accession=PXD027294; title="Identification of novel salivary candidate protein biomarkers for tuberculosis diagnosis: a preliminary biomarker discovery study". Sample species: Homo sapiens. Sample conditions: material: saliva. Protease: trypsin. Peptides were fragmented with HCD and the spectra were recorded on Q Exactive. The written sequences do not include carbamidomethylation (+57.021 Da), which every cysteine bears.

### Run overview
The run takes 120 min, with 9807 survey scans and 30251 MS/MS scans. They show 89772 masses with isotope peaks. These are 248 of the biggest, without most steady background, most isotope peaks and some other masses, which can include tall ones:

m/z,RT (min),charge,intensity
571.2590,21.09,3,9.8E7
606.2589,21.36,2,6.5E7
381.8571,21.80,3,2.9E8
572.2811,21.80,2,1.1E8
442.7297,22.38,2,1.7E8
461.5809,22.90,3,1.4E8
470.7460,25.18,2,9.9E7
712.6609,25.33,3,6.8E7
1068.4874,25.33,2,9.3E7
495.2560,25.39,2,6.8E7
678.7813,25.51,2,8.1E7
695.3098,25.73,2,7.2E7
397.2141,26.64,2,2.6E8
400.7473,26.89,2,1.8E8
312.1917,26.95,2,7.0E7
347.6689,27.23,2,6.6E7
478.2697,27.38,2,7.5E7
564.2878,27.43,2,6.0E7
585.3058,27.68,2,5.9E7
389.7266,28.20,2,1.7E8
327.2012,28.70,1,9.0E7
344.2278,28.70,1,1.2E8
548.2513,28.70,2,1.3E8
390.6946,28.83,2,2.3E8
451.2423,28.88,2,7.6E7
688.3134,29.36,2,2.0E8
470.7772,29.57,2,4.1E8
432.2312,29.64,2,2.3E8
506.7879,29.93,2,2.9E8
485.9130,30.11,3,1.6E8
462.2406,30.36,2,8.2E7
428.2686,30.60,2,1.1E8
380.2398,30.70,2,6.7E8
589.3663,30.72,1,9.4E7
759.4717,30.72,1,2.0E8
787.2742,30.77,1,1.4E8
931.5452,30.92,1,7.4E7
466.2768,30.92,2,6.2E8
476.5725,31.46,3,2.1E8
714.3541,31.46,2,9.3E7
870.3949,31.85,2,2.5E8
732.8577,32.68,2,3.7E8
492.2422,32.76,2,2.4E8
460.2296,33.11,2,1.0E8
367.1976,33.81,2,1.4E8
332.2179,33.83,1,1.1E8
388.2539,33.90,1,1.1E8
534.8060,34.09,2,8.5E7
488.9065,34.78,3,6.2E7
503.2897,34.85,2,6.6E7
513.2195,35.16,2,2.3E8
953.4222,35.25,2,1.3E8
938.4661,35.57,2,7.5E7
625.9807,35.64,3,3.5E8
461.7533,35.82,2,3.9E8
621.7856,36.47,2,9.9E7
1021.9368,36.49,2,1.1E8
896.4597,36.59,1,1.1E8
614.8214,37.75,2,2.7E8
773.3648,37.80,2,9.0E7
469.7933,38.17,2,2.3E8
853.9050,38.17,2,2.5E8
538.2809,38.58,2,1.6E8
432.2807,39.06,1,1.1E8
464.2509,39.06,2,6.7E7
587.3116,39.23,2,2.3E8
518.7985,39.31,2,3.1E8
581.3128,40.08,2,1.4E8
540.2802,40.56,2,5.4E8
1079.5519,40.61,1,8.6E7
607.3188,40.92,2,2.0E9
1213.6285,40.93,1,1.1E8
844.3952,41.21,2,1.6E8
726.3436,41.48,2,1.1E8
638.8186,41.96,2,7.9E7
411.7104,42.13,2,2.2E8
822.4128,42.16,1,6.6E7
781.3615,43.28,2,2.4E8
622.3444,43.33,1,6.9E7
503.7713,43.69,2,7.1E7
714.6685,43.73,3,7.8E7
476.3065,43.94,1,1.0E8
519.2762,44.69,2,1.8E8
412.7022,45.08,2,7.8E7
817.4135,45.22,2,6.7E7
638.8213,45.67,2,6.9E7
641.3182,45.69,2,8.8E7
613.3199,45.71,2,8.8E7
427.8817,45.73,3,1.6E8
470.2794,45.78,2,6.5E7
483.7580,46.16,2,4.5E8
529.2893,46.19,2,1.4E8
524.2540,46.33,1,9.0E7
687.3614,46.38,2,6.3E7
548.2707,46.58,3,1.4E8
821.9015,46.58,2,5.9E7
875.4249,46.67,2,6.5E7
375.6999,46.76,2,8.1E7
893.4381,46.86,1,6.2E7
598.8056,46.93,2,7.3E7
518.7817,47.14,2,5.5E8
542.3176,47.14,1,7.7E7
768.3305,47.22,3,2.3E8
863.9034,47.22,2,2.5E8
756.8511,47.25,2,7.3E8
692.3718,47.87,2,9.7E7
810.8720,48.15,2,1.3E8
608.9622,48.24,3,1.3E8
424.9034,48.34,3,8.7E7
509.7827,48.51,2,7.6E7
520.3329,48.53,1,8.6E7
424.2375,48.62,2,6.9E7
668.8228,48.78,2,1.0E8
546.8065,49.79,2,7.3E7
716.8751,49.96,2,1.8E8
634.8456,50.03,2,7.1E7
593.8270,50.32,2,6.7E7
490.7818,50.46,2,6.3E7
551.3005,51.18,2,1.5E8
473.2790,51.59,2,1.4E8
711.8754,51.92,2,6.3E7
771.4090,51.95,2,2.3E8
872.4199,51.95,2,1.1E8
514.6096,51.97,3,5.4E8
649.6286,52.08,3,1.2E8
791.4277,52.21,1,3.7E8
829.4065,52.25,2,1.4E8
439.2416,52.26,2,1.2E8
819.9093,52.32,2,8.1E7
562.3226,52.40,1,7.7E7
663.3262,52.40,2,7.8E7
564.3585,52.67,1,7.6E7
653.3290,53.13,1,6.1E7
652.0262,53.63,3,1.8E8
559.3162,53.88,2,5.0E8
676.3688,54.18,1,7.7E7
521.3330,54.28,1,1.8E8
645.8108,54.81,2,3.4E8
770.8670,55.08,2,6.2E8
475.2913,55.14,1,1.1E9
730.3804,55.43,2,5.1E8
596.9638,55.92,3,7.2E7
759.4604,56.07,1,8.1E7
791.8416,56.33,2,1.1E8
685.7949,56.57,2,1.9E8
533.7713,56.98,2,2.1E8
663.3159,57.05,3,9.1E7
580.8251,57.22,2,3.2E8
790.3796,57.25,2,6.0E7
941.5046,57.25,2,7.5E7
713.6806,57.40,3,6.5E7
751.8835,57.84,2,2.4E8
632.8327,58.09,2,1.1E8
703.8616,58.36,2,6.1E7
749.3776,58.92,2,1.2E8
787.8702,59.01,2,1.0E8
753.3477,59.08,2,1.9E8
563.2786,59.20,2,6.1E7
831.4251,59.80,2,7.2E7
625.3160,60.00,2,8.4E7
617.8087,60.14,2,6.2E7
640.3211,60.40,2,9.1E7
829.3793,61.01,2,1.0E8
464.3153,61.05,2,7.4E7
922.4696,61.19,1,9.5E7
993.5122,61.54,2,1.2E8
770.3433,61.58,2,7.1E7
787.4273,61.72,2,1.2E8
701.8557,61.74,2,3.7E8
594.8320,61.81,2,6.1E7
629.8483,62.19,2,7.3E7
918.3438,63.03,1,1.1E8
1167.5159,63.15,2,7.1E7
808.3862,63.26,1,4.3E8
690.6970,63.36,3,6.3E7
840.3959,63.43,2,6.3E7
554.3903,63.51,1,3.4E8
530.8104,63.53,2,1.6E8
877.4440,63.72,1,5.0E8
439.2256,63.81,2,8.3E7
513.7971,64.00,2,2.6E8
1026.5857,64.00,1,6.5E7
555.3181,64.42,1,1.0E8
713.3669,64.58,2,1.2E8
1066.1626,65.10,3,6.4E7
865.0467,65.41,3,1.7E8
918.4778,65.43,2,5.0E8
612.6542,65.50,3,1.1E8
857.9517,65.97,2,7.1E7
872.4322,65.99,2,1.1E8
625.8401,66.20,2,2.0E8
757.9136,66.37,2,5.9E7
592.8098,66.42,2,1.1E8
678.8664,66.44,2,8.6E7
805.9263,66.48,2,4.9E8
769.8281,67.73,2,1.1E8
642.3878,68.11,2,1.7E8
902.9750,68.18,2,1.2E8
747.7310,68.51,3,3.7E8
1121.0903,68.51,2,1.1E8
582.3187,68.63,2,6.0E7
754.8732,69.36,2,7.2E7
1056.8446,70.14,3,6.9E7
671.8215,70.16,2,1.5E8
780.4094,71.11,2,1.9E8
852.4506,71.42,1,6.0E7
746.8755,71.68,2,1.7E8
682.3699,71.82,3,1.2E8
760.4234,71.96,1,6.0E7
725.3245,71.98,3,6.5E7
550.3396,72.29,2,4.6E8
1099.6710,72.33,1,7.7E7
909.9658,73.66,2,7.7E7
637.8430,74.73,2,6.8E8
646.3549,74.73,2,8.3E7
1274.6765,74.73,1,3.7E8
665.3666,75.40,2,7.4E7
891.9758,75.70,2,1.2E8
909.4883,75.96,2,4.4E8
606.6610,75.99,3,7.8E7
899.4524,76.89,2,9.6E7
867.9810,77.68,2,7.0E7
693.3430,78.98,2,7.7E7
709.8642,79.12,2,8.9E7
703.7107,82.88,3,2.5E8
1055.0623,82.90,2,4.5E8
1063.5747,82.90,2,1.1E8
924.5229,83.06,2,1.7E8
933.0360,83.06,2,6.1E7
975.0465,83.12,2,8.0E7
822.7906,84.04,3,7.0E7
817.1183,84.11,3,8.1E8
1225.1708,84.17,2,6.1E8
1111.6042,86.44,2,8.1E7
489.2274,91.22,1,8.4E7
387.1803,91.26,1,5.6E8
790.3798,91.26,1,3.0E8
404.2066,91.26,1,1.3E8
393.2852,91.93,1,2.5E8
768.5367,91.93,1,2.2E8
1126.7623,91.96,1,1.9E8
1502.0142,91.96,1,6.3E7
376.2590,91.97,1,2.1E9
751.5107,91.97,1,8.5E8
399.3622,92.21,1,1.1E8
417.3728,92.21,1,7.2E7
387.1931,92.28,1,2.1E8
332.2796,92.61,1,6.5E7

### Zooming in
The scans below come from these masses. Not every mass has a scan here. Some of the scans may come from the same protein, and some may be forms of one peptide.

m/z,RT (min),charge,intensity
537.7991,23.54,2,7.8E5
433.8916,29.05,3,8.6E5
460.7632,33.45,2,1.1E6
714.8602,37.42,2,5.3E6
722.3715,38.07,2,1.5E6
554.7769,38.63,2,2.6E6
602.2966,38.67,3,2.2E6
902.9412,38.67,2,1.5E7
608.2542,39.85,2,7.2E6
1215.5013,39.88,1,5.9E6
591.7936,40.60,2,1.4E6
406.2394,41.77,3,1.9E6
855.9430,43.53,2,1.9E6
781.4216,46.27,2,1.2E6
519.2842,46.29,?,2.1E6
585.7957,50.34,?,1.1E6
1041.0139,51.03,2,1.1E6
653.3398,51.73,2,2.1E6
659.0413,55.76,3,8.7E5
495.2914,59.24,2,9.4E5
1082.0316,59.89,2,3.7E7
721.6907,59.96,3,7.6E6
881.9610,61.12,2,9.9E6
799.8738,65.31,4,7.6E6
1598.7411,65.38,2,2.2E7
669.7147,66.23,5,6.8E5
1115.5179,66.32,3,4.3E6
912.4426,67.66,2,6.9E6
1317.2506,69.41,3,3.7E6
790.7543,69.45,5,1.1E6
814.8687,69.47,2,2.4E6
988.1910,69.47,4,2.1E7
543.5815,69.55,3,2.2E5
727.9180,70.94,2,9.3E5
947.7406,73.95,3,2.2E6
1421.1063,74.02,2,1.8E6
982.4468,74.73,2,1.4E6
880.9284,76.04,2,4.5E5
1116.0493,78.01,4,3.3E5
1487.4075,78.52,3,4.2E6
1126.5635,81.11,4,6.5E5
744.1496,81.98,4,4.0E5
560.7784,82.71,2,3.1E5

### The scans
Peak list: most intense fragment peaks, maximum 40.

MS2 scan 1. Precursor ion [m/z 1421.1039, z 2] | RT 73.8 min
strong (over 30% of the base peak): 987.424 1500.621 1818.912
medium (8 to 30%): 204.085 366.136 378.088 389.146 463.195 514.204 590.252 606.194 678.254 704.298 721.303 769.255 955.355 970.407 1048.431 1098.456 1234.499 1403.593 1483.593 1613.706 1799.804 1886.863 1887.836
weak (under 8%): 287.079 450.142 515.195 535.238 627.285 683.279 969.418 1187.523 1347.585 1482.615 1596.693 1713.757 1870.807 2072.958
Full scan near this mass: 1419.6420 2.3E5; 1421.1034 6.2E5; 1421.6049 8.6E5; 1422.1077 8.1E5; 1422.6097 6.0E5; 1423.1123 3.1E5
Best hit: DLCGCYSVSSVLPGCAQPWNHGETF
Match confidence: 0.90
Protein: Immunoglobulin alpha-2 heavy chain (P0DOX2) (or a close relative)
Annotation: internal CGC = 378.088 | b3+ = 389.146 | internal PGCAQ = 514.204 | internal PWNH = 535.238 | y5+ = 590.252 | b5+ = 606.194 | y6+ = 704.298 | internal PWNHGE = 721.303 | b6+ = 769.255 | b8+ = 955.355 | y8-H2O+ = 969.418 | y8-NH3+ = 970.407 | y8+ = 987.424 | y9-NH3+ = 1098.456 | y13-H2O+ = 1482.615 | y13-NH3+ = 1483.593 | y13+ = 1500.621 | y14-NH3+ = 1596.693 | y14+ = 1613.706 | y16+ = 1799.804 | y17+ = 1886.863 | y19+ = 2072.958

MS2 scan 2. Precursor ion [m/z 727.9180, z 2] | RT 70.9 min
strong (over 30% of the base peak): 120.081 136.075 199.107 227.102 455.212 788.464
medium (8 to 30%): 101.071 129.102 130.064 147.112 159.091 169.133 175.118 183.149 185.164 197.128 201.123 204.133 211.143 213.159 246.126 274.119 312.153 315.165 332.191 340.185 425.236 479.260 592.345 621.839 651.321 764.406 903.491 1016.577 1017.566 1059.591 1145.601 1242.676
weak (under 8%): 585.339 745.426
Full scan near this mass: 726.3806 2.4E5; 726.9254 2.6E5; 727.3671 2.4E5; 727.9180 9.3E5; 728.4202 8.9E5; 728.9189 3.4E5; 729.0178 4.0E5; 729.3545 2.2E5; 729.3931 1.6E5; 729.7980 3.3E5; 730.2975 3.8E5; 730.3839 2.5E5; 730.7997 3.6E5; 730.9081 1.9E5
Best hit: VLPEIDPVLFQGK
Match confidence: 0.99
Protein: N-acetyl-D-glucosamine kinase (NAGK, Q9UJ70)
Annotation: Q immonium = 101.071 | F immonium = 120.081 | y1-H2O+ = 129.102 | y1+ = 147.112 | internal PV-CO = 169.133 | internal LP-CO = 183.149 | a2+ = 185.164 | internal PV = 197.128 | internal PE-CO = 199.107 | y2+ = 204.133 | internal LP = 211.143 | b2+ = 213.159 | internal PE = 227.102 | internal DPV = 312.153 | y3-NH3+ = 315.165 | y3+ = 332.191 | internal LPE = 340.185 | internal IDPV = 425.236 | internal PEID = 455.212 | y4+ = 479.260 | internal PVLFQ = 585.339 | y5+ = 592.345 | y11++ = 621.839 | y7+ = 788.464 | y8+ = 903.491 | y9+ = 1016.577 | y11+ = 1242.676

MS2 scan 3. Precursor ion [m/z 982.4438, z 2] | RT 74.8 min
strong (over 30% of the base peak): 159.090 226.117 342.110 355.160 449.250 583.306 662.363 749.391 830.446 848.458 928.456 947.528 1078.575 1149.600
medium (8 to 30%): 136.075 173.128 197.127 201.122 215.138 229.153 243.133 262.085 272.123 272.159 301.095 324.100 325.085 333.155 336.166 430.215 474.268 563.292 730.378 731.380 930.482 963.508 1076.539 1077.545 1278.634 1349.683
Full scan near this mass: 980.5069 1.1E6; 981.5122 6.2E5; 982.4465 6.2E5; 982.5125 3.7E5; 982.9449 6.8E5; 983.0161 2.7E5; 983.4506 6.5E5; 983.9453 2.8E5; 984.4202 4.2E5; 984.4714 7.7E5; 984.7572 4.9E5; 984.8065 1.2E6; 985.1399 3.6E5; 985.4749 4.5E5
Best hit: PTHINVSVVMAEADGTCY
Match confidence: 0.98
Protein: Immunoglobulin alpha-2 heavy chain (P0DOX2)
Annotation: Y immonium = 136.075 | internal TC = 262.085 | internal AEA = 272.123 | y2-H2O+ = 324.100 | b3+ = 336.166 | y2+ = 342.110 | b4+ = 449.250 | b9++ = 474.268 | b5+ = 563.292 | b6+ = 662.363 | b7-H2O+ = 731.380 | b7+ = 749.391 | b8-H2O+ = 830.446 | b8+ = 848.458 | b9+ = 947.528 | b10+ = 1078.575 | b11+ = 1149.600 | b12+ = 1278.634 | b13+ = 1349.683

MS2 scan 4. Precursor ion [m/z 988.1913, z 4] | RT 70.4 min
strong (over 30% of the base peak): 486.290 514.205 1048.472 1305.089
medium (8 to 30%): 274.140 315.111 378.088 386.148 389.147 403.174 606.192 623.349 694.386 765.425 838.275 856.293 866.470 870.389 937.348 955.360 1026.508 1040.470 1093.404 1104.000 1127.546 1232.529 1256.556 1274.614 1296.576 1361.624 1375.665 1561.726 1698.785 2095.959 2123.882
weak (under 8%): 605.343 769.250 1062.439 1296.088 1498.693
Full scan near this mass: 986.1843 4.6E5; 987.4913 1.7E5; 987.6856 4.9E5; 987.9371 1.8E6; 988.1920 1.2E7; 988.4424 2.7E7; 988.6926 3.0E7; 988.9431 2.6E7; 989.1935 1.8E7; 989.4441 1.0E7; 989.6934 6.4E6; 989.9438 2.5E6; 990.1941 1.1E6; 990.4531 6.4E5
Compared with scan 1, this peptide measures about 1108.54 Da heavier. Shared peaks include that scan's b3+ and b8+. Moved by the same mass: that scan's y5+ to 1698.785 (y15+ here), y8+ to 2095.959 (y18+ here).
Best hit: DLCGCYSVSSVLPGCAQPWNHGETFTCTAAHPELK
Match confidence: 0.99
Protein: Immunoglobulin alpha-2 heavy chain (P0DOX2) (or a close relative)
Annotation: internal SVS = 274.140 | internal PGC = 315.111 | internal CGC = 378.088 | internal PGCA = 386.148 | b3+ = 389.147 | y4+ = 486.290 | internal PGCAQ = 514.205 | y5-H2O+ = 605.343 | y5+ = 623.349 | y6+ = 694.386 | y7+ = 765.425 | b7-H2O+ = 838.275 | b7+ = 856.293 | y8+ = 866.470 | y23+++ = 870.389 | b8-H2O+ = 937.348 | b8+ = 955.360 | y9+ = 1026.508 | y19-NH3++ = 1104.000 | y10+ = 1127.546 | y22++ = 1256.556 | y11+ = 1274.614 | y23-H2O++ = 1296.088 | y23-NH3++ = 1296.576 | y23++ = 1305.089 | y24++ = 1361.624 | y12+ = 1375.665 | y14+ = 1561.726 | y15+ = 1698.785 | y18+ = 2095.959

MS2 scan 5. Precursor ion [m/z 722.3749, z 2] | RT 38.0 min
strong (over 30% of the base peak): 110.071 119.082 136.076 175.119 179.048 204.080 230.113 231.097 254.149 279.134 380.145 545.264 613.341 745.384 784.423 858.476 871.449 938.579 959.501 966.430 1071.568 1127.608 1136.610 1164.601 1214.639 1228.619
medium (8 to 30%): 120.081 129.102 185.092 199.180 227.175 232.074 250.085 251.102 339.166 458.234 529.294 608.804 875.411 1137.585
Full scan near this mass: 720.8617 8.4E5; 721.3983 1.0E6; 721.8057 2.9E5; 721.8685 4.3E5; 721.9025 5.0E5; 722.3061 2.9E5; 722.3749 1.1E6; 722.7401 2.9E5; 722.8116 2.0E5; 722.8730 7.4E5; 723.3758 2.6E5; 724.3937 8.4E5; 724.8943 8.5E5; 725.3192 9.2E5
Best hit: TQSPATLSLSPGER
Match confidence: 0.99
Protein: Immunoglobulin kappa variable 3D-11 (IGKV3D-11, A0A0A0MRZ8) (or a close relative)
Annotation: y1+ = 175.119 | b2+ = 230.113 | y4+ = 458.234 | y5+ = 545.264 | y7+ = 745.384 | y8+ = 858.476 | y9+ = 959.501 | y11+ = 1127.608 | y12+ = 1214.639

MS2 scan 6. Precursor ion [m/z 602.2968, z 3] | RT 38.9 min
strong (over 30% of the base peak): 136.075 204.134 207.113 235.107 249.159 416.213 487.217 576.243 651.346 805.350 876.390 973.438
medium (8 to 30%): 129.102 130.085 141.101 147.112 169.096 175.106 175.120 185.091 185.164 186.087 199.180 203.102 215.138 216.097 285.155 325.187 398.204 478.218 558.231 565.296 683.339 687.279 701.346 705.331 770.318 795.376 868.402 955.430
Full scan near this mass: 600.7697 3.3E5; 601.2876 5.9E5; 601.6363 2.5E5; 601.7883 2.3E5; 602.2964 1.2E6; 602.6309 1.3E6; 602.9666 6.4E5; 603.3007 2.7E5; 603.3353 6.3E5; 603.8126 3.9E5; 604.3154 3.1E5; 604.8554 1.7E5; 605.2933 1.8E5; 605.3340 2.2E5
Best hit: TTSSQLTLPATQCPDGK
Match confidence: 0.99
Protein: Immunoglobulin alpha-2 heavy chain (P0DOX2) (or a close relative)
Annotation: y1-H2O+ = 129.102 | y1-NH3+ = 130.085 | internal PA-CO = 141.101 | y1+ = 147.112 | internal PA = 169.096 | a2+ = 175.106 | b2-H2O+ = 185.091 | b2+ = 203.102 | y2+ = 204.134 | internal LT = 215.138 | internal SQ = 216.097 | y4-H2O+ = 398.204 | y4+ = 416.213 | y9-H2O++ = 478.218 | y9++ = 487.217 | y5-H2O+ = 558.231 | y5+ = 576.243 | y6-NH3+ = 687.279 | b7-H2O+ = 701.346 | y7+ = 805.350 | y8+ = 876.390 | y9-H2O+ = 955.430 | y9+ = 973.438

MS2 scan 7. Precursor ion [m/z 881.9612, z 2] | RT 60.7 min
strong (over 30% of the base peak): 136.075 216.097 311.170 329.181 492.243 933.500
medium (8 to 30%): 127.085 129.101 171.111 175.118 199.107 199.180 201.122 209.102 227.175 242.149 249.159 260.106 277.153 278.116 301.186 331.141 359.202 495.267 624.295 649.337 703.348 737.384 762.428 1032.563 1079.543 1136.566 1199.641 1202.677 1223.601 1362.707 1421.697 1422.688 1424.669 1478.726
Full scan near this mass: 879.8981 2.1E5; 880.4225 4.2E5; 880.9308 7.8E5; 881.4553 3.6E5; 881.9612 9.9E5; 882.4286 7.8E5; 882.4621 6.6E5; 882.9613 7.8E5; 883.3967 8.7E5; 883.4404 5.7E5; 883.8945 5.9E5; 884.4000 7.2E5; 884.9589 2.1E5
Best hit: not identified

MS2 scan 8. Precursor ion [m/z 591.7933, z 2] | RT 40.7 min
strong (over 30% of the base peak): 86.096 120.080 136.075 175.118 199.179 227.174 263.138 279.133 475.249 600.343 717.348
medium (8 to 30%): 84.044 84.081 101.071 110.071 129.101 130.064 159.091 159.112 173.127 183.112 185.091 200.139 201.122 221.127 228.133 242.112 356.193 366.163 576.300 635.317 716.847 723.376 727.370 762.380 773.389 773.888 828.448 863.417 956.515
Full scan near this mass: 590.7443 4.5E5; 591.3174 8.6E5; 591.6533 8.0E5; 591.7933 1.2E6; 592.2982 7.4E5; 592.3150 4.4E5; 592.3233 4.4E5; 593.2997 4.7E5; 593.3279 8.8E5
Best hit: ATFTWTPSSGK
Match confidence: 0.85
Alternatives: none of these [0.15]
Protein: Immunoglobulin alpha-2 heavy chain (P0DOX2) (or a close relative)
Annotation: K-NH3 immonium = 84.081 | F immonium = 120.080 | y1-H2O+ = 129.101 | W immonium = 159.091 | y5+ = 475.249 | y6+ = 576.300 | y7+ = 762.380 | y8+ = 863.417

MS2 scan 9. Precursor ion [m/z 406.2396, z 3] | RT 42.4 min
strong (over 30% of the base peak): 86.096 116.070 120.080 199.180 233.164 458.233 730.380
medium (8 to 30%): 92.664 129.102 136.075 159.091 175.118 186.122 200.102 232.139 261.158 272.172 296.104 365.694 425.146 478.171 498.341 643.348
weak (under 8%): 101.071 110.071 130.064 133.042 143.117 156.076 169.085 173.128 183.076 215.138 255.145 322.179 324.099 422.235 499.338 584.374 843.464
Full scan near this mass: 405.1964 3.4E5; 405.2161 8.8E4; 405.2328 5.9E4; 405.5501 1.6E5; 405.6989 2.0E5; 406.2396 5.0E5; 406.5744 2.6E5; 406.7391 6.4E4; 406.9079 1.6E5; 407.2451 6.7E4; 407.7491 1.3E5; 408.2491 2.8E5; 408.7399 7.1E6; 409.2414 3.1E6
Best hit: no reliable match

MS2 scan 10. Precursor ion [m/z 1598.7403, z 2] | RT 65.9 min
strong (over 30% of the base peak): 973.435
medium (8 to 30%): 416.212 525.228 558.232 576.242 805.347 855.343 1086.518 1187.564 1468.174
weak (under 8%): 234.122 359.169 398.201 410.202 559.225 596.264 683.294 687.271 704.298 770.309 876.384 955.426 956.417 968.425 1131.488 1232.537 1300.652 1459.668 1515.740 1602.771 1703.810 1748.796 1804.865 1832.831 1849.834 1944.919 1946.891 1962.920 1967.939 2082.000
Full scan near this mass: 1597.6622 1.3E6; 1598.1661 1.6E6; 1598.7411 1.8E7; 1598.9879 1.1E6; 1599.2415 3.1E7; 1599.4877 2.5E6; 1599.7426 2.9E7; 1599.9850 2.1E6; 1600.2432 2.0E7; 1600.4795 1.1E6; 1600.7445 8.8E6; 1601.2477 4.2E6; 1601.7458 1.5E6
Against scan 6, the neutral mass is about 1391.60 Da heavier. Recurring here: that scan's y4+, y5+, y7+, y8+ and y9+.
Best hit: NFPPSQDASGDLYTTSSQLTLPATQCPDGK
Match confidence: 0.99
Protein: Immunoglobulin alpha-2 heavy chain (P0DOX2) (or a close relative)
Annotation: a2+ = 234.122 | b3+ = 359.169 | y4-H2O+ = 398.201 | internal PPSQ = 410.202 | y4+ = 416.212 | internal PPSQD = 525.228 | y5-H2O+ = 558.232 | y5+ = 576.242 | internal PPSQDA = 596.264 | y6-NH3+ = 687.271 | y6+ = 704.298 | y7+ = 805.347 | y8+ = 876.384 | y9-H2O+ = 955.426 | y9-NH3+ = 956.417 | y9+ = 973.435 | y10+ = 1086.518 | y11+ = 1187.564 | y12+ = 1300.652 | y28-NH3++ = 1459.668 | y28++ = 1468.174 | y14+ = 1515.740 | y15+ = 1602.771 | y16+ = 1703.810 | y17+ = 1804.865 | y18+ = 1967.939

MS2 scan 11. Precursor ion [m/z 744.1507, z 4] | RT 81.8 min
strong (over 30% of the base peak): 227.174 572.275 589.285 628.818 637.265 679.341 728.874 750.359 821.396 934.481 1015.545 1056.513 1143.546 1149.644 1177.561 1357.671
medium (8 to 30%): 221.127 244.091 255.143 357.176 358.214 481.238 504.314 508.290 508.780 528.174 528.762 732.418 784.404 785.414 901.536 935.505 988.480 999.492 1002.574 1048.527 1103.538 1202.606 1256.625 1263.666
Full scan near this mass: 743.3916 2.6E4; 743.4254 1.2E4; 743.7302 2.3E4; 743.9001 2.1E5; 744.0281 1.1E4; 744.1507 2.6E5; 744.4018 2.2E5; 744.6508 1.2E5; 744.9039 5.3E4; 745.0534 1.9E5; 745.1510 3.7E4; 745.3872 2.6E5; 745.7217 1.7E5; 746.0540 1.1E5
Best hit: none found

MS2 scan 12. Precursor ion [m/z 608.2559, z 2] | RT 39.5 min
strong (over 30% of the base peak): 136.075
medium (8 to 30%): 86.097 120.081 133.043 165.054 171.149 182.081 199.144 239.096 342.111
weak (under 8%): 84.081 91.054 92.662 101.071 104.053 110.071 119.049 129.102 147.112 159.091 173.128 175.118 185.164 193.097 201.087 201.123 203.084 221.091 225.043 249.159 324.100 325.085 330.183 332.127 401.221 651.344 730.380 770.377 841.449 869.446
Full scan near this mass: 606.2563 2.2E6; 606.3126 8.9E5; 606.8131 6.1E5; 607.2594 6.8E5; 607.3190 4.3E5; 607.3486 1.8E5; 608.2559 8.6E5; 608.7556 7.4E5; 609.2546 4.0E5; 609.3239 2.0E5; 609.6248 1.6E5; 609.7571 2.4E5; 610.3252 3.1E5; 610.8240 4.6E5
Best hit: VVMAEADGTCY
Match confidence: 0.99
Protein: Immunoglobulin alpha-2 heavy chain (P0DOX2)
Annotation: M immonium = 104.053 | C(cam) immonium = 133.043 | Y immonium = 136.075 | a2+ = 171.149 | y1+ = 182.081 | b2+ = 199.144 | internal AE = 201.087 | internal MA = 203.084 | y2-H2O+ = 324.100 | b3+ = 330.183 | internal MAE = 332.127 | y2+ = 342.111 | b4+ = 401.221

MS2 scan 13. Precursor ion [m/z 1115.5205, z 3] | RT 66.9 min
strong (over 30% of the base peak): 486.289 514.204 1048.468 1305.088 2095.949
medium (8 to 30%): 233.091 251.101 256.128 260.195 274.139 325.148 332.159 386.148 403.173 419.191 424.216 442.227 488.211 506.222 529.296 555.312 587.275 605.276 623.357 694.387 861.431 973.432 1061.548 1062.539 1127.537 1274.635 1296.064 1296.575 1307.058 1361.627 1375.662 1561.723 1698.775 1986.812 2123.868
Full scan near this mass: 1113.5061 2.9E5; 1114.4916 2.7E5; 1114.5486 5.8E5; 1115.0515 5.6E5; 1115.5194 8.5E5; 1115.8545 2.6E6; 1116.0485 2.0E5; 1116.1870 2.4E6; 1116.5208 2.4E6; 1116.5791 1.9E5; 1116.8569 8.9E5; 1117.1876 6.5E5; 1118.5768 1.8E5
Relative to scan 4, this peptide measures about 605.20 Da lighter. The peaks in common include scan 4's y10+, y11+, y12+, y14+, y15+, y18+, y23++ and y24++. Moved by the same mass: that scan's b7+ to 251.101 (b2+ here).
Best hit: YSVSSVLPGCAQPWNHGETFTCTAAHPELK
Match confidence: 0.90
Protein: Immunoglobulin alpha-2 heavy chain (P0DOX2) (or a close relative)
Annotation: b2-H2O+ = 233.091 | b2+ = 251.101 | internal SVS-H2O = 256.128 | y2+ = 260.195 | internal SVS = 274.139 | b3-H2O+ = 332.159 | internal PGCA = 386.148 | b4-H2O+ = 419.191 | y4+ = 486.289 | b5-H2O+ = 506.222 | internal PGCAQ = 514.204 | y5+ = 623.357 | y6+ = 694.387 | y18++ = 1048.468 | y10+ = 1127.537 | y11+ = 1274.635 | y23-H2O++ = 1296.064 | y23-NH3++ = 1296.575 | y23++ = 1305.088 | y24++ = 1361.627 | y12+ = 1375.662 | y14+ = 1561.723 | y15+ = 1698.775 | y18+ = 2095.949

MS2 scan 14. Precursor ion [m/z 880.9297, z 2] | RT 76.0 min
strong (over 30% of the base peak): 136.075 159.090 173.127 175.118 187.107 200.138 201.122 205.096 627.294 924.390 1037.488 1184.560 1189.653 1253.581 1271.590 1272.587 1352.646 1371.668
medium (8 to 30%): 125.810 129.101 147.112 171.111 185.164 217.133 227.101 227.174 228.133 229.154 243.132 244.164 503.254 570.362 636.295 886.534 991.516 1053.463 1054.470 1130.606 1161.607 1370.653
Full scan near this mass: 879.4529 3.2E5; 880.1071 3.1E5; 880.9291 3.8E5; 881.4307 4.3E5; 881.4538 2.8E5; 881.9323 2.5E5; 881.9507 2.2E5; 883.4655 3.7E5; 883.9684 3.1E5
Best hit: TVIGDHGDELFSVFGAP
Match confidence: 0.90
Protein: Liver carboxylesterase 1 (CES1, P23141)
Annotation: internal IG = 171.111 | a2+ = 173.127 | y2+ = 187.107 | b2+ = 201.122 | internal FG = 205.096 | internal EL = 243.132 | b12-H2O++ = 627.294 | b12++ = 636.295 | b9+ = 924.390 | b10+ = 1037.488 | b11+ = 1184.560 | b12-H2O+ = 1253.581 | b12+ = 1271.590 | b12+ 13C = 1272.587 | b13-H2O+ = 1352.646 | b13+ = 1370.653 | b13+ 13C = 1371.668

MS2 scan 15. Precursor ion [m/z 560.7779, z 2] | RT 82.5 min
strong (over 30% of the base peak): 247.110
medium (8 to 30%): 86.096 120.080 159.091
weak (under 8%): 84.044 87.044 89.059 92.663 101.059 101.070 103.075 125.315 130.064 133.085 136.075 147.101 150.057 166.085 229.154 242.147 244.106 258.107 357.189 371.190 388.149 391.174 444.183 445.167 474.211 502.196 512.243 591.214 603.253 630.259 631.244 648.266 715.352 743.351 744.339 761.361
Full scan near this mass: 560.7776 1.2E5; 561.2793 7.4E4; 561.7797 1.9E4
Best hit: QEFGWLIPM
Match confidence: 0.99
Protein: Liver carboxylesterase 1 (CES1, P23141)
Annotation: E-H2O immonium = 84.044 | L/I immonium = 86.096 | a1+ = 101.070 | F immonium = 120.080 | y1+ = 150.057 | W immonium = 159.091 | internal GW = 244.106 | y2+ = 247.110 | b2+ = 258.107 | internal GWL = 357.189 | b3-NH3+ = 388.149 | internal FGW = 391.174 | b4-H2O+ = 444.183 | b4-NH3+ = 445.167 | b5-H2O+ = 630.259 | b5-NH3+ = 631.244 | b5+ = 648.266 | b6-H2O+ = 743.351 | b6-NH3+ = 744.339 | b6+ = 761.361

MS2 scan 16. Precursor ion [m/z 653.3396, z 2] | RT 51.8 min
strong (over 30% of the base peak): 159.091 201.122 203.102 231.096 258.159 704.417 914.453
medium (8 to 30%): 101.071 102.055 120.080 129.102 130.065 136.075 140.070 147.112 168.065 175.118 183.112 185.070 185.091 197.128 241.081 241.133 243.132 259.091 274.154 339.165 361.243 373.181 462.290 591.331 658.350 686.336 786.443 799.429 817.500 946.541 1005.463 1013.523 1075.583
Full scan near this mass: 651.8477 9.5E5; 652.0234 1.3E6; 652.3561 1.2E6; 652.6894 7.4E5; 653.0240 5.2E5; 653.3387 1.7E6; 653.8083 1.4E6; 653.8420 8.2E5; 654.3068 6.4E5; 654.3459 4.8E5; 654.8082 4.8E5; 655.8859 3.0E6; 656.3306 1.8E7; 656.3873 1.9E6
Best hit: TEEELLETTLK
Match confidence: 0.99
Protein: Liver carboxylesterase 1 (CES1, P23141)
Annotation: E immonium = 102.055 | y1-H2O+ = 129.102 | y1+ = 147.112 | a2+ = 203.102 | b2+ = 231.096 | y3+ = 361.243 | y4+ = 462.290 | y5+ = 591.331 | y6+ = 704.417 | y7+ = 817.500 | y8+ = 946.541 | y9+ = 1075.583

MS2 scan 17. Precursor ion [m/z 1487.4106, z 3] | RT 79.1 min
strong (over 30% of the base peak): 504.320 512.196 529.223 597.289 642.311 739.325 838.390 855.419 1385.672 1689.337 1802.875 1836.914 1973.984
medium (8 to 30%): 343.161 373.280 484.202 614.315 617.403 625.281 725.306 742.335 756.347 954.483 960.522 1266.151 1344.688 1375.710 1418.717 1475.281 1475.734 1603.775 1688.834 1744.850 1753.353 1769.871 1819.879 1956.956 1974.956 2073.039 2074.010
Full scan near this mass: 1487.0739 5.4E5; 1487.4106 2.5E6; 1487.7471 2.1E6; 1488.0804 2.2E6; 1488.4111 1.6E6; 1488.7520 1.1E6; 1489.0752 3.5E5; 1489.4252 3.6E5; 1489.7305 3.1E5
Best hit: LGEDNINVVEGNEQFISASK(carb)SIVHPSYNSNTLNNDIMLIK
Match confidence: 0.35
Alternatives: none of these [0.65]
Protein: Serine protease 1 (PRSS1, P00760, Bos taurus), a common contaminant, if the peptide is right
Annotation: internal DNI = 343.161 | y3+ = 373.280 | y4+ = 504.320 | b5-NH3+ = 512.196 | b5+ = 529.223 | a6+ = 614.315 | y5+ = 617.403 | b6-NH3+ = 625.281 | b6+ = 642.311 | b7-NH3+ = 739.325 | b7+ = 756.347 | b8-NH3+ = 838.390 | b8+ = 855.419 | b9+ = 954.483 | y8+ = 960.522 | y22++ = 1266.151 | y12+ = 1375.710 | y26++ = 1475.281 | y30++ = 1689.337 | y31-H2O++ = 1744.850 | y16-NH3+ = 1819.879 | y16+ = 1836.914 | y17-NH3+ = 1956.956 | y17+ = 1973.984 | y18+ = 2073.039

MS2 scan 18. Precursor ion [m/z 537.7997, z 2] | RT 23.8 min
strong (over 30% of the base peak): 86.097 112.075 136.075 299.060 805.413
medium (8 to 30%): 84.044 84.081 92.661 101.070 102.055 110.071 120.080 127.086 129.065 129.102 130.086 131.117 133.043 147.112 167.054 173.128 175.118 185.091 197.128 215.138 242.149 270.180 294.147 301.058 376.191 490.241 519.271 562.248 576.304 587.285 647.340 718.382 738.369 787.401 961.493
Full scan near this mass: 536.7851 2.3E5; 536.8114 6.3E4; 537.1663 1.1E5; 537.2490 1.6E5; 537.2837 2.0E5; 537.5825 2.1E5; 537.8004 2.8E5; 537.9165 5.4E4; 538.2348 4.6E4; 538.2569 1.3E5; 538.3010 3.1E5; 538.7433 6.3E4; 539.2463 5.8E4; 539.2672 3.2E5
Best hit: LK(fo)SAASLNSR
Match confidence: 0.70
Alternatives: (fo)-LKSAASLNSR [0.15]
Protein: Serine protease 1 (PRSS1, P00760, Bos taurus), a common contaminant
Annotation, taking the likeliest candidate: L/I immonium = 86.097 | y1+ = 175.118 | b2+ = 270.180 | y3+ = 376.191 | y5+ = 576.304 | y6+ = 647.340 | y7+ = 718.382 | y8-H2O+ = 787.401 | y8+ = 805.413 | y9+ = 961.493

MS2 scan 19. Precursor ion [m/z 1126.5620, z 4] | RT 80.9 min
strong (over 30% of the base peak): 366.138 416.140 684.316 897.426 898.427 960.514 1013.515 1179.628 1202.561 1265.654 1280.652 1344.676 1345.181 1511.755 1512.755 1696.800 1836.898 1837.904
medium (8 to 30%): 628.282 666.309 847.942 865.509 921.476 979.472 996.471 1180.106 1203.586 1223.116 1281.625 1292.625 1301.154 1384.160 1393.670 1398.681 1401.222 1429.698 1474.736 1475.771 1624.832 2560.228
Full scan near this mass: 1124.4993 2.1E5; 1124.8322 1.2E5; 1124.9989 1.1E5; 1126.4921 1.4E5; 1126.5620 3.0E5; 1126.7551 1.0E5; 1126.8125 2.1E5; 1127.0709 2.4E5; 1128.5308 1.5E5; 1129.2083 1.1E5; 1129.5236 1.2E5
Best hit: VYERLLYVTCSQNWEAMGNHFWIKQCIELLLAVCEK with an M+2 precursor
Match confidence: 0.50
Alternatives: none of these [0.50]
Protein: Transformation/transcription domain-associated protein (TRRAP, Q9Y4A5), if the peptide is right
Annotation: b14-NH3++ = 898.427 | y19++ = 1179.628 | y21++ = 1280.652 | y22++ = 1345.181 | b22-H2O++ = 1384.160 | y23-NH3++ = 1429.698 | y12+ = 1475.771 | b12+ = 1512.755

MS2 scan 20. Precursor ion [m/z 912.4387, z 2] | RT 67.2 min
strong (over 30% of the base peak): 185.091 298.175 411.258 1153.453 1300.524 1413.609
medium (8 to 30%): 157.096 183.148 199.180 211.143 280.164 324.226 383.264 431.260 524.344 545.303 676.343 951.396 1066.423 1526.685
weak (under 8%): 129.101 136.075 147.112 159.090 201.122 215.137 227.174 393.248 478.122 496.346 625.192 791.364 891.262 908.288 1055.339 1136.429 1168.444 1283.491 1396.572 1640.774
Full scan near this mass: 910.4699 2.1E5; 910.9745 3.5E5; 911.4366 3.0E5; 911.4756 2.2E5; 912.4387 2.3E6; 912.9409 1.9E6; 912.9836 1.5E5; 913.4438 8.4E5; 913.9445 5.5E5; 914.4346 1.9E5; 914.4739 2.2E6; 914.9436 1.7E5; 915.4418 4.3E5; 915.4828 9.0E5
Best hit: SPLIIFSDCDMNNAVK
Match confidence: 0.99
Protein: 4-trimethylaminobutyraldehyde dehydrogenase (ALDH9A1, P49189)
Annotation: y1-H2O+ = 129.101 | y1+ = 147.112 | a2+ = 157.096 | internal PL-CO = 183.148 | b2+ = 185.091 | internal LI-CO = 199.180 | internal PL = 211.143 | internal LI = 227.174 | b3-H2O+ = 280.164 | b3+ = 298.175 | internal PLI = 324.226 | a4+ = 383.264 | b4-H2O+ = 393.248 | b4+ = 411.258 | y4+ = 431.260 | internal SDCD = 478.122 | a5+ = 496.346 | b5+ = 524.344 | y5+ = 545.303 | y6+ = 676.343 | y7+ = 791.364 | y8+ = 951.396 | y9+ = 1066.423 | y10-NH3+ = 1136.429 | y10+ = 1153.453 | y11-NH3+ = 1283.491 | y11+ = 1300.524 | y12-NH3+ = 1396.572 | y12+ = 1413.609 | y13+ = 1526.685

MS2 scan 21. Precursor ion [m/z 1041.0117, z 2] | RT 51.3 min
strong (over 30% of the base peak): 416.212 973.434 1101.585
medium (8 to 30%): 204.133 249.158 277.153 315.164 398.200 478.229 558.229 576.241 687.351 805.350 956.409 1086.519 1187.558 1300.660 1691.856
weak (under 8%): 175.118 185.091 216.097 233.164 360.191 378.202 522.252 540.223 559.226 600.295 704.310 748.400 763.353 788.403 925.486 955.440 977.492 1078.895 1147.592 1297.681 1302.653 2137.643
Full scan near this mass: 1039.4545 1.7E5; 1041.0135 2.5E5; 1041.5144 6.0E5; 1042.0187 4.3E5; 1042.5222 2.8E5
Relative to scan 6, this peptide measures about 276.14 Da heavier. Shared peaks include scan 6's y2+, y4+, y5+, y7+ and y9+.
Best hit: LYTTSSQLTLPATQCPDGK
Match confidence: 0.99
Protein: Immunoglobulin alpha-2 heavy chain (P0DOX2) (or a close relative)
Annotation: y2+ = 204.133 | internal SQ = 216.097 | a2+ = 249.158 | b2+ = 277.153 | b3-H2O+ = 360.191 | b3+ = 378.202 | y4-H2O+ = 398.200 | y4+ = 416.212 | y5-H2O+ = 558.229 | y5-NH3+ = 559.226 | y5+ = 576.241 | y6+ = 704.310 | b7-H2O+ = 763.353 | y7+ = 805.350 | y9-H2O+ = 955.440 | y9-NH3+ = 956.409 | y9+ = 973.434 | b9-H2O+ = 977.492 | y10+ = 1086.519 | y11+ = 1187.558 | y12+ = 1300.660

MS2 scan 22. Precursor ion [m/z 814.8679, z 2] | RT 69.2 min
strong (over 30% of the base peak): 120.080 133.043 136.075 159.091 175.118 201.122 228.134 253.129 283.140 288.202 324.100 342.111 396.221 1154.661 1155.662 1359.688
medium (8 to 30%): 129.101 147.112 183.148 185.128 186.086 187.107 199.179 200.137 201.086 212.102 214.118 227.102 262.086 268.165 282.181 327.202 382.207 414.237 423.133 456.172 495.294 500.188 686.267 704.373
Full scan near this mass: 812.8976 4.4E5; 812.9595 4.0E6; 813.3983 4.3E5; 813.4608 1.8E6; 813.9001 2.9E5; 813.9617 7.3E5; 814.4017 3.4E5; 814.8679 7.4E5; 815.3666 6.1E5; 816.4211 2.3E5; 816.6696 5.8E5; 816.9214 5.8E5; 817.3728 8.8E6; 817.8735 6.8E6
Against scan 3, the neutral mass is about 335.15 Da lighter. Shared peaks include scan 3's y2+. Moved by the same mass: that scan's b5+ to 228.134 (b2+ here), b7+ to 414.237 (b4+ here).
Best hit: INVSVVMAEADGTCY
Match confidence: 0.90
Protein: Immunoglobulin alpha-2 heavy chain (P0DOX2)
Annotation: C(cam) immonium = 133.043 | Y immonium = 136.075 | a2+ = 200.137 | b2+ = 228.134 | y2-H2O+ = 324.100 | b3+ = 327.202 | y2+ = 342.111 | b4-H2O+ = 396.221 | b4+ = 414.237 | b5-H2O+ = 495.294

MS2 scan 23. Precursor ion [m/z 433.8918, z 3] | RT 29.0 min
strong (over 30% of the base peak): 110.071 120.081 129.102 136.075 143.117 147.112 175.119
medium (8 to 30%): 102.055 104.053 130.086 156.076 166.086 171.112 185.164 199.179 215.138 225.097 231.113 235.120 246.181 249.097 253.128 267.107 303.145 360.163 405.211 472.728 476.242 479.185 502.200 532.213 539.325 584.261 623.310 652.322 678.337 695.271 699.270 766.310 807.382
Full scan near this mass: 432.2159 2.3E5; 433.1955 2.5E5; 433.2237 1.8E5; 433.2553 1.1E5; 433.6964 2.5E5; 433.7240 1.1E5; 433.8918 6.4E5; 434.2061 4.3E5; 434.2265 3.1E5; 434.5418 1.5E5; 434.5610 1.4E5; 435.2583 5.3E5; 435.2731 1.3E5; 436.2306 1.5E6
Best hit: LLEHETMAEVK
Match confidence: 0.95
Protein: Secreted frizzled-related protein 1 (SFRP1, Q8N474)
Annotation: E immonium = 102.055 | M immonium = 104.053 | H immonium = 110.071 | y1-H2O+ = 129.102 | y1-NH3+ = 130.086 | y1+ = 147.112 | a2+ = 199.179 | y2+ = 246.181 | y8++ = 472.728 | y7+ = 807.382

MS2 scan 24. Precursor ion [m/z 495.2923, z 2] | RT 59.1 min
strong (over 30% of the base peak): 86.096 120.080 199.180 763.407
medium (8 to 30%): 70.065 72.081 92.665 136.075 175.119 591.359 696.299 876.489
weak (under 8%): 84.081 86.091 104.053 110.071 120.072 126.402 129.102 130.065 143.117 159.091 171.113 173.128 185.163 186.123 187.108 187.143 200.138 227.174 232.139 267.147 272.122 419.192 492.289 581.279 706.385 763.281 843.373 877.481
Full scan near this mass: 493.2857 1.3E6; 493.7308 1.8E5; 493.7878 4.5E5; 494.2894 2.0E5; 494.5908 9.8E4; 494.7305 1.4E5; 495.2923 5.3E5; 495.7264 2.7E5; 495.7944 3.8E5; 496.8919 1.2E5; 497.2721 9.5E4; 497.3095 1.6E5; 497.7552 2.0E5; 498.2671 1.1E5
Best hit: ILGDVFIGR
Match confidence: 0.99
Protein: Cathepsin D (CTSD, P07339)
Annotation: V immonium = 72.081 | L/I immonium = 86.096 | F immonium = 120.080 | internal LG-CO = 143.117 | internal LG = 171.113 | y1+ = 175.119 | a2+ = 199.180 | b2+ = 227.174 | y2+ = 232.139 | internal GDV = 272.122 | internal GDVF = 419.192 | y4+ = 492.289 | y5+ = 591.359 | y6+ = 706.385 | y7+ = 763.407 | y8+ = 876.489

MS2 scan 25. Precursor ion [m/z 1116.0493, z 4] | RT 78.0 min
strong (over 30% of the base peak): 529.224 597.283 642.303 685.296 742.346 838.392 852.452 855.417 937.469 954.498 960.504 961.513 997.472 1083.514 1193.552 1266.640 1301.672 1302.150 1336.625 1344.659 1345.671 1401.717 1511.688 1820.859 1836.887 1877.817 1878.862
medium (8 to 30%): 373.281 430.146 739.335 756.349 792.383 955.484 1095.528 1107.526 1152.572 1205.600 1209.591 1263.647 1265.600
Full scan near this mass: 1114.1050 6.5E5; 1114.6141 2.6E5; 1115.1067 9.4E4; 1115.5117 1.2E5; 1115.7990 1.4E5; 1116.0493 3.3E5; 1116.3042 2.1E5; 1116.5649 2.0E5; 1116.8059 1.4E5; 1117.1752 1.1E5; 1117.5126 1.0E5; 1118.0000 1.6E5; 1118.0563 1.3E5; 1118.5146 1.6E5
Best hit: LGEDNINVVEGNEQFISASKSIVHPSYNS(fo)NTLNNDIM(ox)LIK
Match confidence: 0.10
Alternatives: LGEDNINVVEGNEQFISAS(fo)KSIVHPSYNSNTLNNDIM(ox)LIK [0.05]; LGEDNINVVEGNEQFISASKS(fo)IVHPSYNSNTLNNDIM(ox)LIK [0.05]; LGEDNINVVEGNEQFISASKSIVHPS(fo)YNSNTLNNDIM(ox)LIK [0.05]; none of these [0.75]
Protein: Serine protease 1 (PRSS1, P00760, Bos taurus), a common contaminant, if the peptide is right
Annotation, taking the likeliest candidate: y3+ = 373.281 | b5+ = 529.224 | b6+ = 642.303 | b7-NH3+ = 739.335 | b7+ = 756.349 | b8-NH3+ = 838.392 | b8+ = 855.417 | b9-NH3+ = 937.469 | b9+ = 954.498 | b10+ = 1083.514 | b21-H2O++ = 1107.526 | y22++ = 1266.640 | y23++ = 1302.150 | y24++ = 1345.671 | y12-H2O+ = 1401.717 | b14+ = 1511.688

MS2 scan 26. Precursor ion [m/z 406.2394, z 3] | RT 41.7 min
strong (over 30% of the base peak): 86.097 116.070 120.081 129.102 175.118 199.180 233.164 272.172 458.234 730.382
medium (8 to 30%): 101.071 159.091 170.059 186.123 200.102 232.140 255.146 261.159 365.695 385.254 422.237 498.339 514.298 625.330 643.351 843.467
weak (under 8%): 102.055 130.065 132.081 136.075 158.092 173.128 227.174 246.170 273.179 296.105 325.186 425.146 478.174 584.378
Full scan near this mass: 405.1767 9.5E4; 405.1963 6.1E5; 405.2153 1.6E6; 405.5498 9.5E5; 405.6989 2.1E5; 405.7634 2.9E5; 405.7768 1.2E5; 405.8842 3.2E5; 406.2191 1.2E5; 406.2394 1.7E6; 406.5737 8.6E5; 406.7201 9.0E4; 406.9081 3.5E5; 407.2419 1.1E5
Best hit: none found

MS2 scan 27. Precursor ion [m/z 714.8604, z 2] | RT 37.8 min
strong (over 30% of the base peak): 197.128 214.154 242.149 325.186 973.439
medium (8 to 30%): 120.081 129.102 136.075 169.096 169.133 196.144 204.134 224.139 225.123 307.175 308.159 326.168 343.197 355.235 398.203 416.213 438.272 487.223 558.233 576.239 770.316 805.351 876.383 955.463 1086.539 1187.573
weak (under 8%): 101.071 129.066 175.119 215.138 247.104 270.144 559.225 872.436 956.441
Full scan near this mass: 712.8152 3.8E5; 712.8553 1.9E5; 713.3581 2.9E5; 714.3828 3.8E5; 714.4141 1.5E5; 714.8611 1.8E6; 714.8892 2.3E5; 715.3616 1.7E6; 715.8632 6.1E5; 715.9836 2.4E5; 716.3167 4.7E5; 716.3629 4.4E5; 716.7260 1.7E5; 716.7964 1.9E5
Against scan 6, this peptide measures about 376.16 Da lighter. Shared peaks include scan 6's y2+, y4+, y5+, y7+, y8+, y9+ and y9++.
Best hit: QLTLPATQCPDGK
Match confidence: 0.99
Protein: Immunoglobulin alpha-2 heavy chain (P0DOX2) (or a close relative)
Annotation: a1+ = 101.071 | y1-H2O+ = 129.102 | internal PA = 169.096 | internal LT-H2O = 197.128 | y2+ = 204.134 | a2+ = 214.154 | internal LT = 215.138 | b2-H2O+ = 224.139 | b2-NH3+ = 225.123 | b2+ = 242.149 | internal PAT = 270.144 | b3-H2O+ = 325.186 | b3-NH3+ = 326.168 | b3+ = 343.197 | y4-H2O+ = 398.203 | y4+ = 416.213 | b4-H2O+ = 438.272 | y9++ = 487.223 | y5-H2O+ = 558.233 | y5+ = 576.239 | y7+ = 805.351 | y8+ = 876.383 | y9+ = 973.439 | y11+ = 1187.573

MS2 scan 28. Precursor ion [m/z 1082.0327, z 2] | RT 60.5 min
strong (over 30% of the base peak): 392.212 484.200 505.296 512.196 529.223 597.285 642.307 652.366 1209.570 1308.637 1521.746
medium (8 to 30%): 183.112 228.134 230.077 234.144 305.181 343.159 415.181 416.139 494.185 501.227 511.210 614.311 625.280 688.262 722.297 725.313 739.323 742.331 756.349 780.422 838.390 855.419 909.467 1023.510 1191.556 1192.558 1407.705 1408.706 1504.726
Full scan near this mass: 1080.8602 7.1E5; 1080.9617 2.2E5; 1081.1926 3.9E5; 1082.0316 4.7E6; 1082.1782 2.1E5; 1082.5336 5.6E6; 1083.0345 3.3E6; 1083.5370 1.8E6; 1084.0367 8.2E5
Best hit: LGEDNINVVEGNEQFISASK
Match confidence: 0.99
Protein: Serine protease 1 (PRSS1, P00760, Bos taurus), a common contaminant
Annotation: internal NI = 228.134 | internal DN = 230.077 | y2+ = 234.144 | y3+ = 305.181 | internal DNI = 343.159 | y4+ = 392.212 | b4+ = 415.181 | internal GEDN = 416.139 | a5+ = 501.227 | y5+ = 505.296 | b5-H2O+ = 511.210 | b5-NH3+ = 512.196 | b5+ = 529.223 | a6+ = 614.311 | b6-NH3+ = 625.280 | b6+ = 642.307 | y6+ = 652.366 | b7-NH3+ = 739.323 | b7+ = 756.349 | y7+ = 780.422 | b8-NH3+ = 838.390 | b8+ = 855.419 | y8+ = 909.467 | y9+ = 1023.510 | y11-H2O+ = 1191.556 | y11-H2O+ 13C = 1192.558 | y11+ = 1209.570 | y12+ = 1308.637 | y13+ = 1407.705 | y13+ 13C = 1408.706 | y14-NH3+ = 1504.726 | y14+ = 1521.746

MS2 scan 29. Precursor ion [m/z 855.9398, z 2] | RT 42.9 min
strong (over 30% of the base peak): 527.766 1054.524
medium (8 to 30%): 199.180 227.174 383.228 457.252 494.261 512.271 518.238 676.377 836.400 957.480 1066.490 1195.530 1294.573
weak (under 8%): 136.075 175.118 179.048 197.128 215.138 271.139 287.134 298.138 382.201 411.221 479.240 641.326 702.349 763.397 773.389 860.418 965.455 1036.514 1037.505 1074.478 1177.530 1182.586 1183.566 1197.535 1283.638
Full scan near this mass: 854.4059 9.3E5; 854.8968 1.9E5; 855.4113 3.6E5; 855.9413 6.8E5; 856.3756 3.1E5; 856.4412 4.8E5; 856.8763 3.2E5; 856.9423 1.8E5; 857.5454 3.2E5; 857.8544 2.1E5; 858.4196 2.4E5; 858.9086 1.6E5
Best hit: QSVLTQPPSASGTPGQR
Match confidence: 0.99
Protein: Immunoglobulin lambda variable 1-47 (IGLV1-47, P01700) (or a close relative)
Annotation: y1+ = 175.118 | internal LT-H2O = 197.128 | internal LT = 215.138 | b3-NH3+ = 298.138 | b4-NH3+ = 411.221 | y4+ = 457.252 | y10++ = 479.240 | b5-NH3+ = 512.271 | y11++ = 527.766 | y7+ = 702.349 | y8+ = 773.389 | y9+ = 860.418 | y10+ = 957.480 | y11-H2O+ = 1036.514 | y11-NH3+ = 1037.505 | y11+ = 1054.524 | y12+ = 1182.586 | y13+ = 1283.638

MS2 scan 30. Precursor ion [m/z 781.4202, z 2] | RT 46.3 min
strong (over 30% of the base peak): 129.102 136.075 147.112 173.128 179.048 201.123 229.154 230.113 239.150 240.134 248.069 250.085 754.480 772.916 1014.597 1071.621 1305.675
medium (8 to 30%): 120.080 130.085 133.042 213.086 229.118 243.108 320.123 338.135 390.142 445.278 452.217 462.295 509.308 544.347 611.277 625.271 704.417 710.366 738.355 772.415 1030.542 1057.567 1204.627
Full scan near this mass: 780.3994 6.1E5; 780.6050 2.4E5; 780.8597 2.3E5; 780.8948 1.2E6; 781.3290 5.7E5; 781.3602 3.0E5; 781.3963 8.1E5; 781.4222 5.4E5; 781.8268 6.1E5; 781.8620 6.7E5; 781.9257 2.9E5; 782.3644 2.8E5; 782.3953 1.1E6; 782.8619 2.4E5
Compared with scan 16, this peptide measures about 256.16 Da heavier. Recurring here: scan 16's y1+, y4+ and y6+.
Best hit: QKTEEELLETTLK
Match confidence: 0.90
Protein: Liver carboxylesterase 1 (CES1, P23141)
Annotation: y1-H2O+ = 129.102 | y1-NH3+ = 130.085 | y1+ = 147.112 | b2-H2O+ = 239.150 | b2-NH3+ = 240.134 | y4+ = 462.295 | y6+ = 704.417 | p-H2O++ = 772.415 | p-H2O++ 13C = 772.916 | y9-H2O+ = 1057.567 | y10+ = 1204.627 | y11+ = 1305.675
Likely co-fragmented peptide: SCNQGPYPLVQAVK [z=2] - b2+ = 248.069 | y4+ = 445.278 | y5+ = 544.347 | y7+ = 754.480 | y9+ = 1014.597 | y10+ = 1071.621

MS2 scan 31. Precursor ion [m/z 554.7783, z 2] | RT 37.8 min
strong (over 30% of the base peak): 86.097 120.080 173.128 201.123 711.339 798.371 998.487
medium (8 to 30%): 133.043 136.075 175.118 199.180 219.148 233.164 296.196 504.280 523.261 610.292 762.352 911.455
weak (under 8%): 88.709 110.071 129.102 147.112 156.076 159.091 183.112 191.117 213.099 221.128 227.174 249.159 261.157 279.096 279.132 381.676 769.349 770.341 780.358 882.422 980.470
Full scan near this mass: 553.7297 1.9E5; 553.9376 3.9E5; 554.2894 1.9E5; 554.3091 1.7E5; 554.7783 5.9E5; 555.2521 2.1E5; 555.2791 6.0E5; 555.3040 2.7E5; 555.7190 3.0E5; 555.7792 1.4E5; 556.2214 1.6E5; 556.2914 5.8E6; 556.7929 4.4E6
Best hit: not identified

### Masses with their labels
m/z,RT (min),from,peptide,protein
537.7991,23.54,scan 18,LK(fo)SAASLNSR (site uncertain),"PRSS1 of Bos taurus, a contaminant"
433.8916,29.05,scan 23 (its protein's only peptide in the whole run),LLEHETMAEVK,SFRP1 (rests on one peptide)
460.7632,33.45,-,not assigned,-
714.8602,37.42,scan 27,QLTLPATQCPDGK,Immunoglobulin alpha-2 heavy chain (P0DOX2) (or a close relative)
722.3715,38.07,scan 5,TQSPATLSLSPGER,IGKV3D-11 (or a close relative)
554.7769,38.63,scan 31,not assigned,-
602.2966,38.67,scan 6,TTSSQLTLPATQCPDGK,Immunoglobulin alpha-2 heavy chain (P0DOX2) (or a close relative)
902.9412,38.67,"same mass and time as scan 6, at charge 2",TTSSQLTLPATQCPDGK,Immunoglobulin alpha-2 heavy chain (P0DOX2) (or a close relative)
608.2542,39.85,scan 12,VVMAEADGTCY,Immunoglobulin alpha-2 heavy chain (P0DOX2)
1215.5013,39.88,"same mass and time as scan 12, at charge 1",VVMAEADGTCY,Immunoglobulin alpha-2 heavy chain (P0DOX2)
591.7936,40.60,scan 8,ATFTWTPSSGK,Immunoglobulin alpha-2 heavy chain (P0DOX2) (or a close relative)
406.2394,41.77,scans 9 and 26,not assigned,-
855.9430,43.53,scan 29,QSVLTQPPSASGTPGQR,IGLV1-47 (or a close relative)
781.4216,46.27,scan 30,QKTEEELLETTLK,CES1
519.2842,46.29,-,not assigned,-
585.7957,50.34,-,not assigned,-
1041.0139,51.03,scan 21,LYTTSSQLTLPATQCPDGK,Immunoglobulin alpha-2 heavy chain (P0DOX2) (or a close relative)
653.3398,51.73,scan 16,TEEELLETTLK,CES1
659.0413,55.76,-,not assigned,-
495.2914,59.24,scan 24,ILGDVFIGR,CTSD
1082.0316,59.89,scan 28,LGEDNINVVEGNEQFISASK,"PRSS1 of Bos taurus, a contaminant"
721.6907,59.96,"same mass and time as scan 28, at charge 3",LGEDNINVVEGNEQFISASK,"PRSS1 of Bos taurus, a contaminant"
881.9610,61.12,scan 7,not assigned,-
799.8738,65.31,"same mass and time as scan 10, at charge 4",NFPPSQDASGDLYTTSSQLTLPATQCPDGK,Immunoglobulin alpha-2 heavy chain (P0DOX2) (or a close relative)
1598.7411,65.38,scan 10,NFPPSQDASGDLYTTSSQLTLPATQCPDGK,Immunoglobulin alpha-2 heavy chain (P0DOX2) (or a close relative)
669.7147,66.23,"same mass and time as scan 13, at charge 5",YSVSSVLPGCAQPWNHGETFTCTAAHPELK,Immunoglobulin alpha-2 heavy chain (P0DOX2) (or a close relative)
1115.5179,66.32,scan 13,YSVSSVLPGCAQPWNHGETFTCTAAHPELK,Immunoglobulin alpha-2 heavy chain (P0DOX2) (or a close relative)
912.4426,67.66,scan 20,SPLIIFSDCDMNNAVK,ALDH9A1
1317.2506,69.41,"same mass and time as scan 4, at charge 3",DLCGCYSVSSVLPGCAQPWNHGETFTCTAAHPELK,Immunoglobulin alpha-2 heavy chain (P0DOX2) (or a close relative)
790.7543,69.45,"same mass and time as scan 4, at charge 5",DLCGCYSVSSVLPGCAQPWNHGETFTCTAAHPELK,Immunoglobulin alpha-2 heavy chain (P0DOX2) (or a close relative)
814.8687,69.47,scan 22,INVSVVMAEADGTCY,Immunoglobulin alpha-2 heavy chain (P0DOX2)
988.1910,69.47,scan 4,DLCGCYSVSSVLPGCAQPWNHGETFTCTAAHPELK,Immunoglobulin alpha-2 heavy chain (P0DOX2) (or a close relative)
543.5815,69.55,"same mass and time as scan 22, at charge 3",INVSVVMAEADGTCY,Immunoglobulin alpha-2 heavy chain (P0DOX2)
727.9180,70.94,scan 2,VLPEIDPVLFQGK,NAGK
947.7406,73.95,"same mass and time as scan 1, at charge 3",DLCGCYSVSSVLPGCAQPWNHGETF,Immunoglobulin alpha-2 heavy chain (P0DOX2) (or a close relative)
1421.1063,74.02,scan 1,DLCGCYSVSSVLPGCAQPWNHGETF,Immunoglobulin alpha-2 heavy chain (P0DOX2) (or a close relative)
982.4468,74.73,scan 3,PTHINVSVVMAEADGTCY,Immunoglobulin alpha-2 heavy chain (P0DOX2)
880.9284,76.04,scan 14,TVIGDHGDELFSVFGAP,CES1
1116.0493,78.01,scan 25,LGEDNINVVEGNEQFISASKSIVHPSYNS(fo)NTLNNDIM(ox)LIK (only a guess),"PRSS1 of Bos taurus, a contaminant, if the peptide is right"
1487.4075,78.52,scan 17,LGEDNINVVEGNEQFISASK(carb)SIVHPSYNSNTLNNDIMLIK (only a guess),"PRSS1 of Bos taurus, a contaminant, if the peptide is right"
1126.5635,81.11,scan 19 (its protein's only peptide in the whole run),VYERLLYVTCSQNWEAMGNHFWIKQCIELLLAVCEK with an M+2 precursor (uncertain),"TRRAP, if the peptide is right (rests on one peptide)"
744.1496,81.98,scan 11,not assigned,-
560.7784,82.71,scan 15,QEFGWLIPM,CES1

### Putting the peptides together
- Scans 1, 3, 4, 6, 8, 10, 12, 13, 21, 22 and 27: 11 peptides of Immunoglobulin alpha-2 heavy chain (P0DOX2). These scans cover residues 167-196, 260-270, 280-314 and 438-455 of its 455 residues. 8 of the peptides could also come from a close relative.
- Scans 14, 15, 16 and 30: 4 peptides of Liver carboxylesterase 1 (CES1, P23141). These scans cover residues 288-300, 353-361 and 463-479 of its 567 residues.
- Scans 18 and 28: 2 peptides of Serine protease 1 (PRSS1, P00760, Bos taurus), a common contaminant. These scans cover residues 73-92 and 113-122 of its 246 residues. Scans 17 and 25 may belong here too.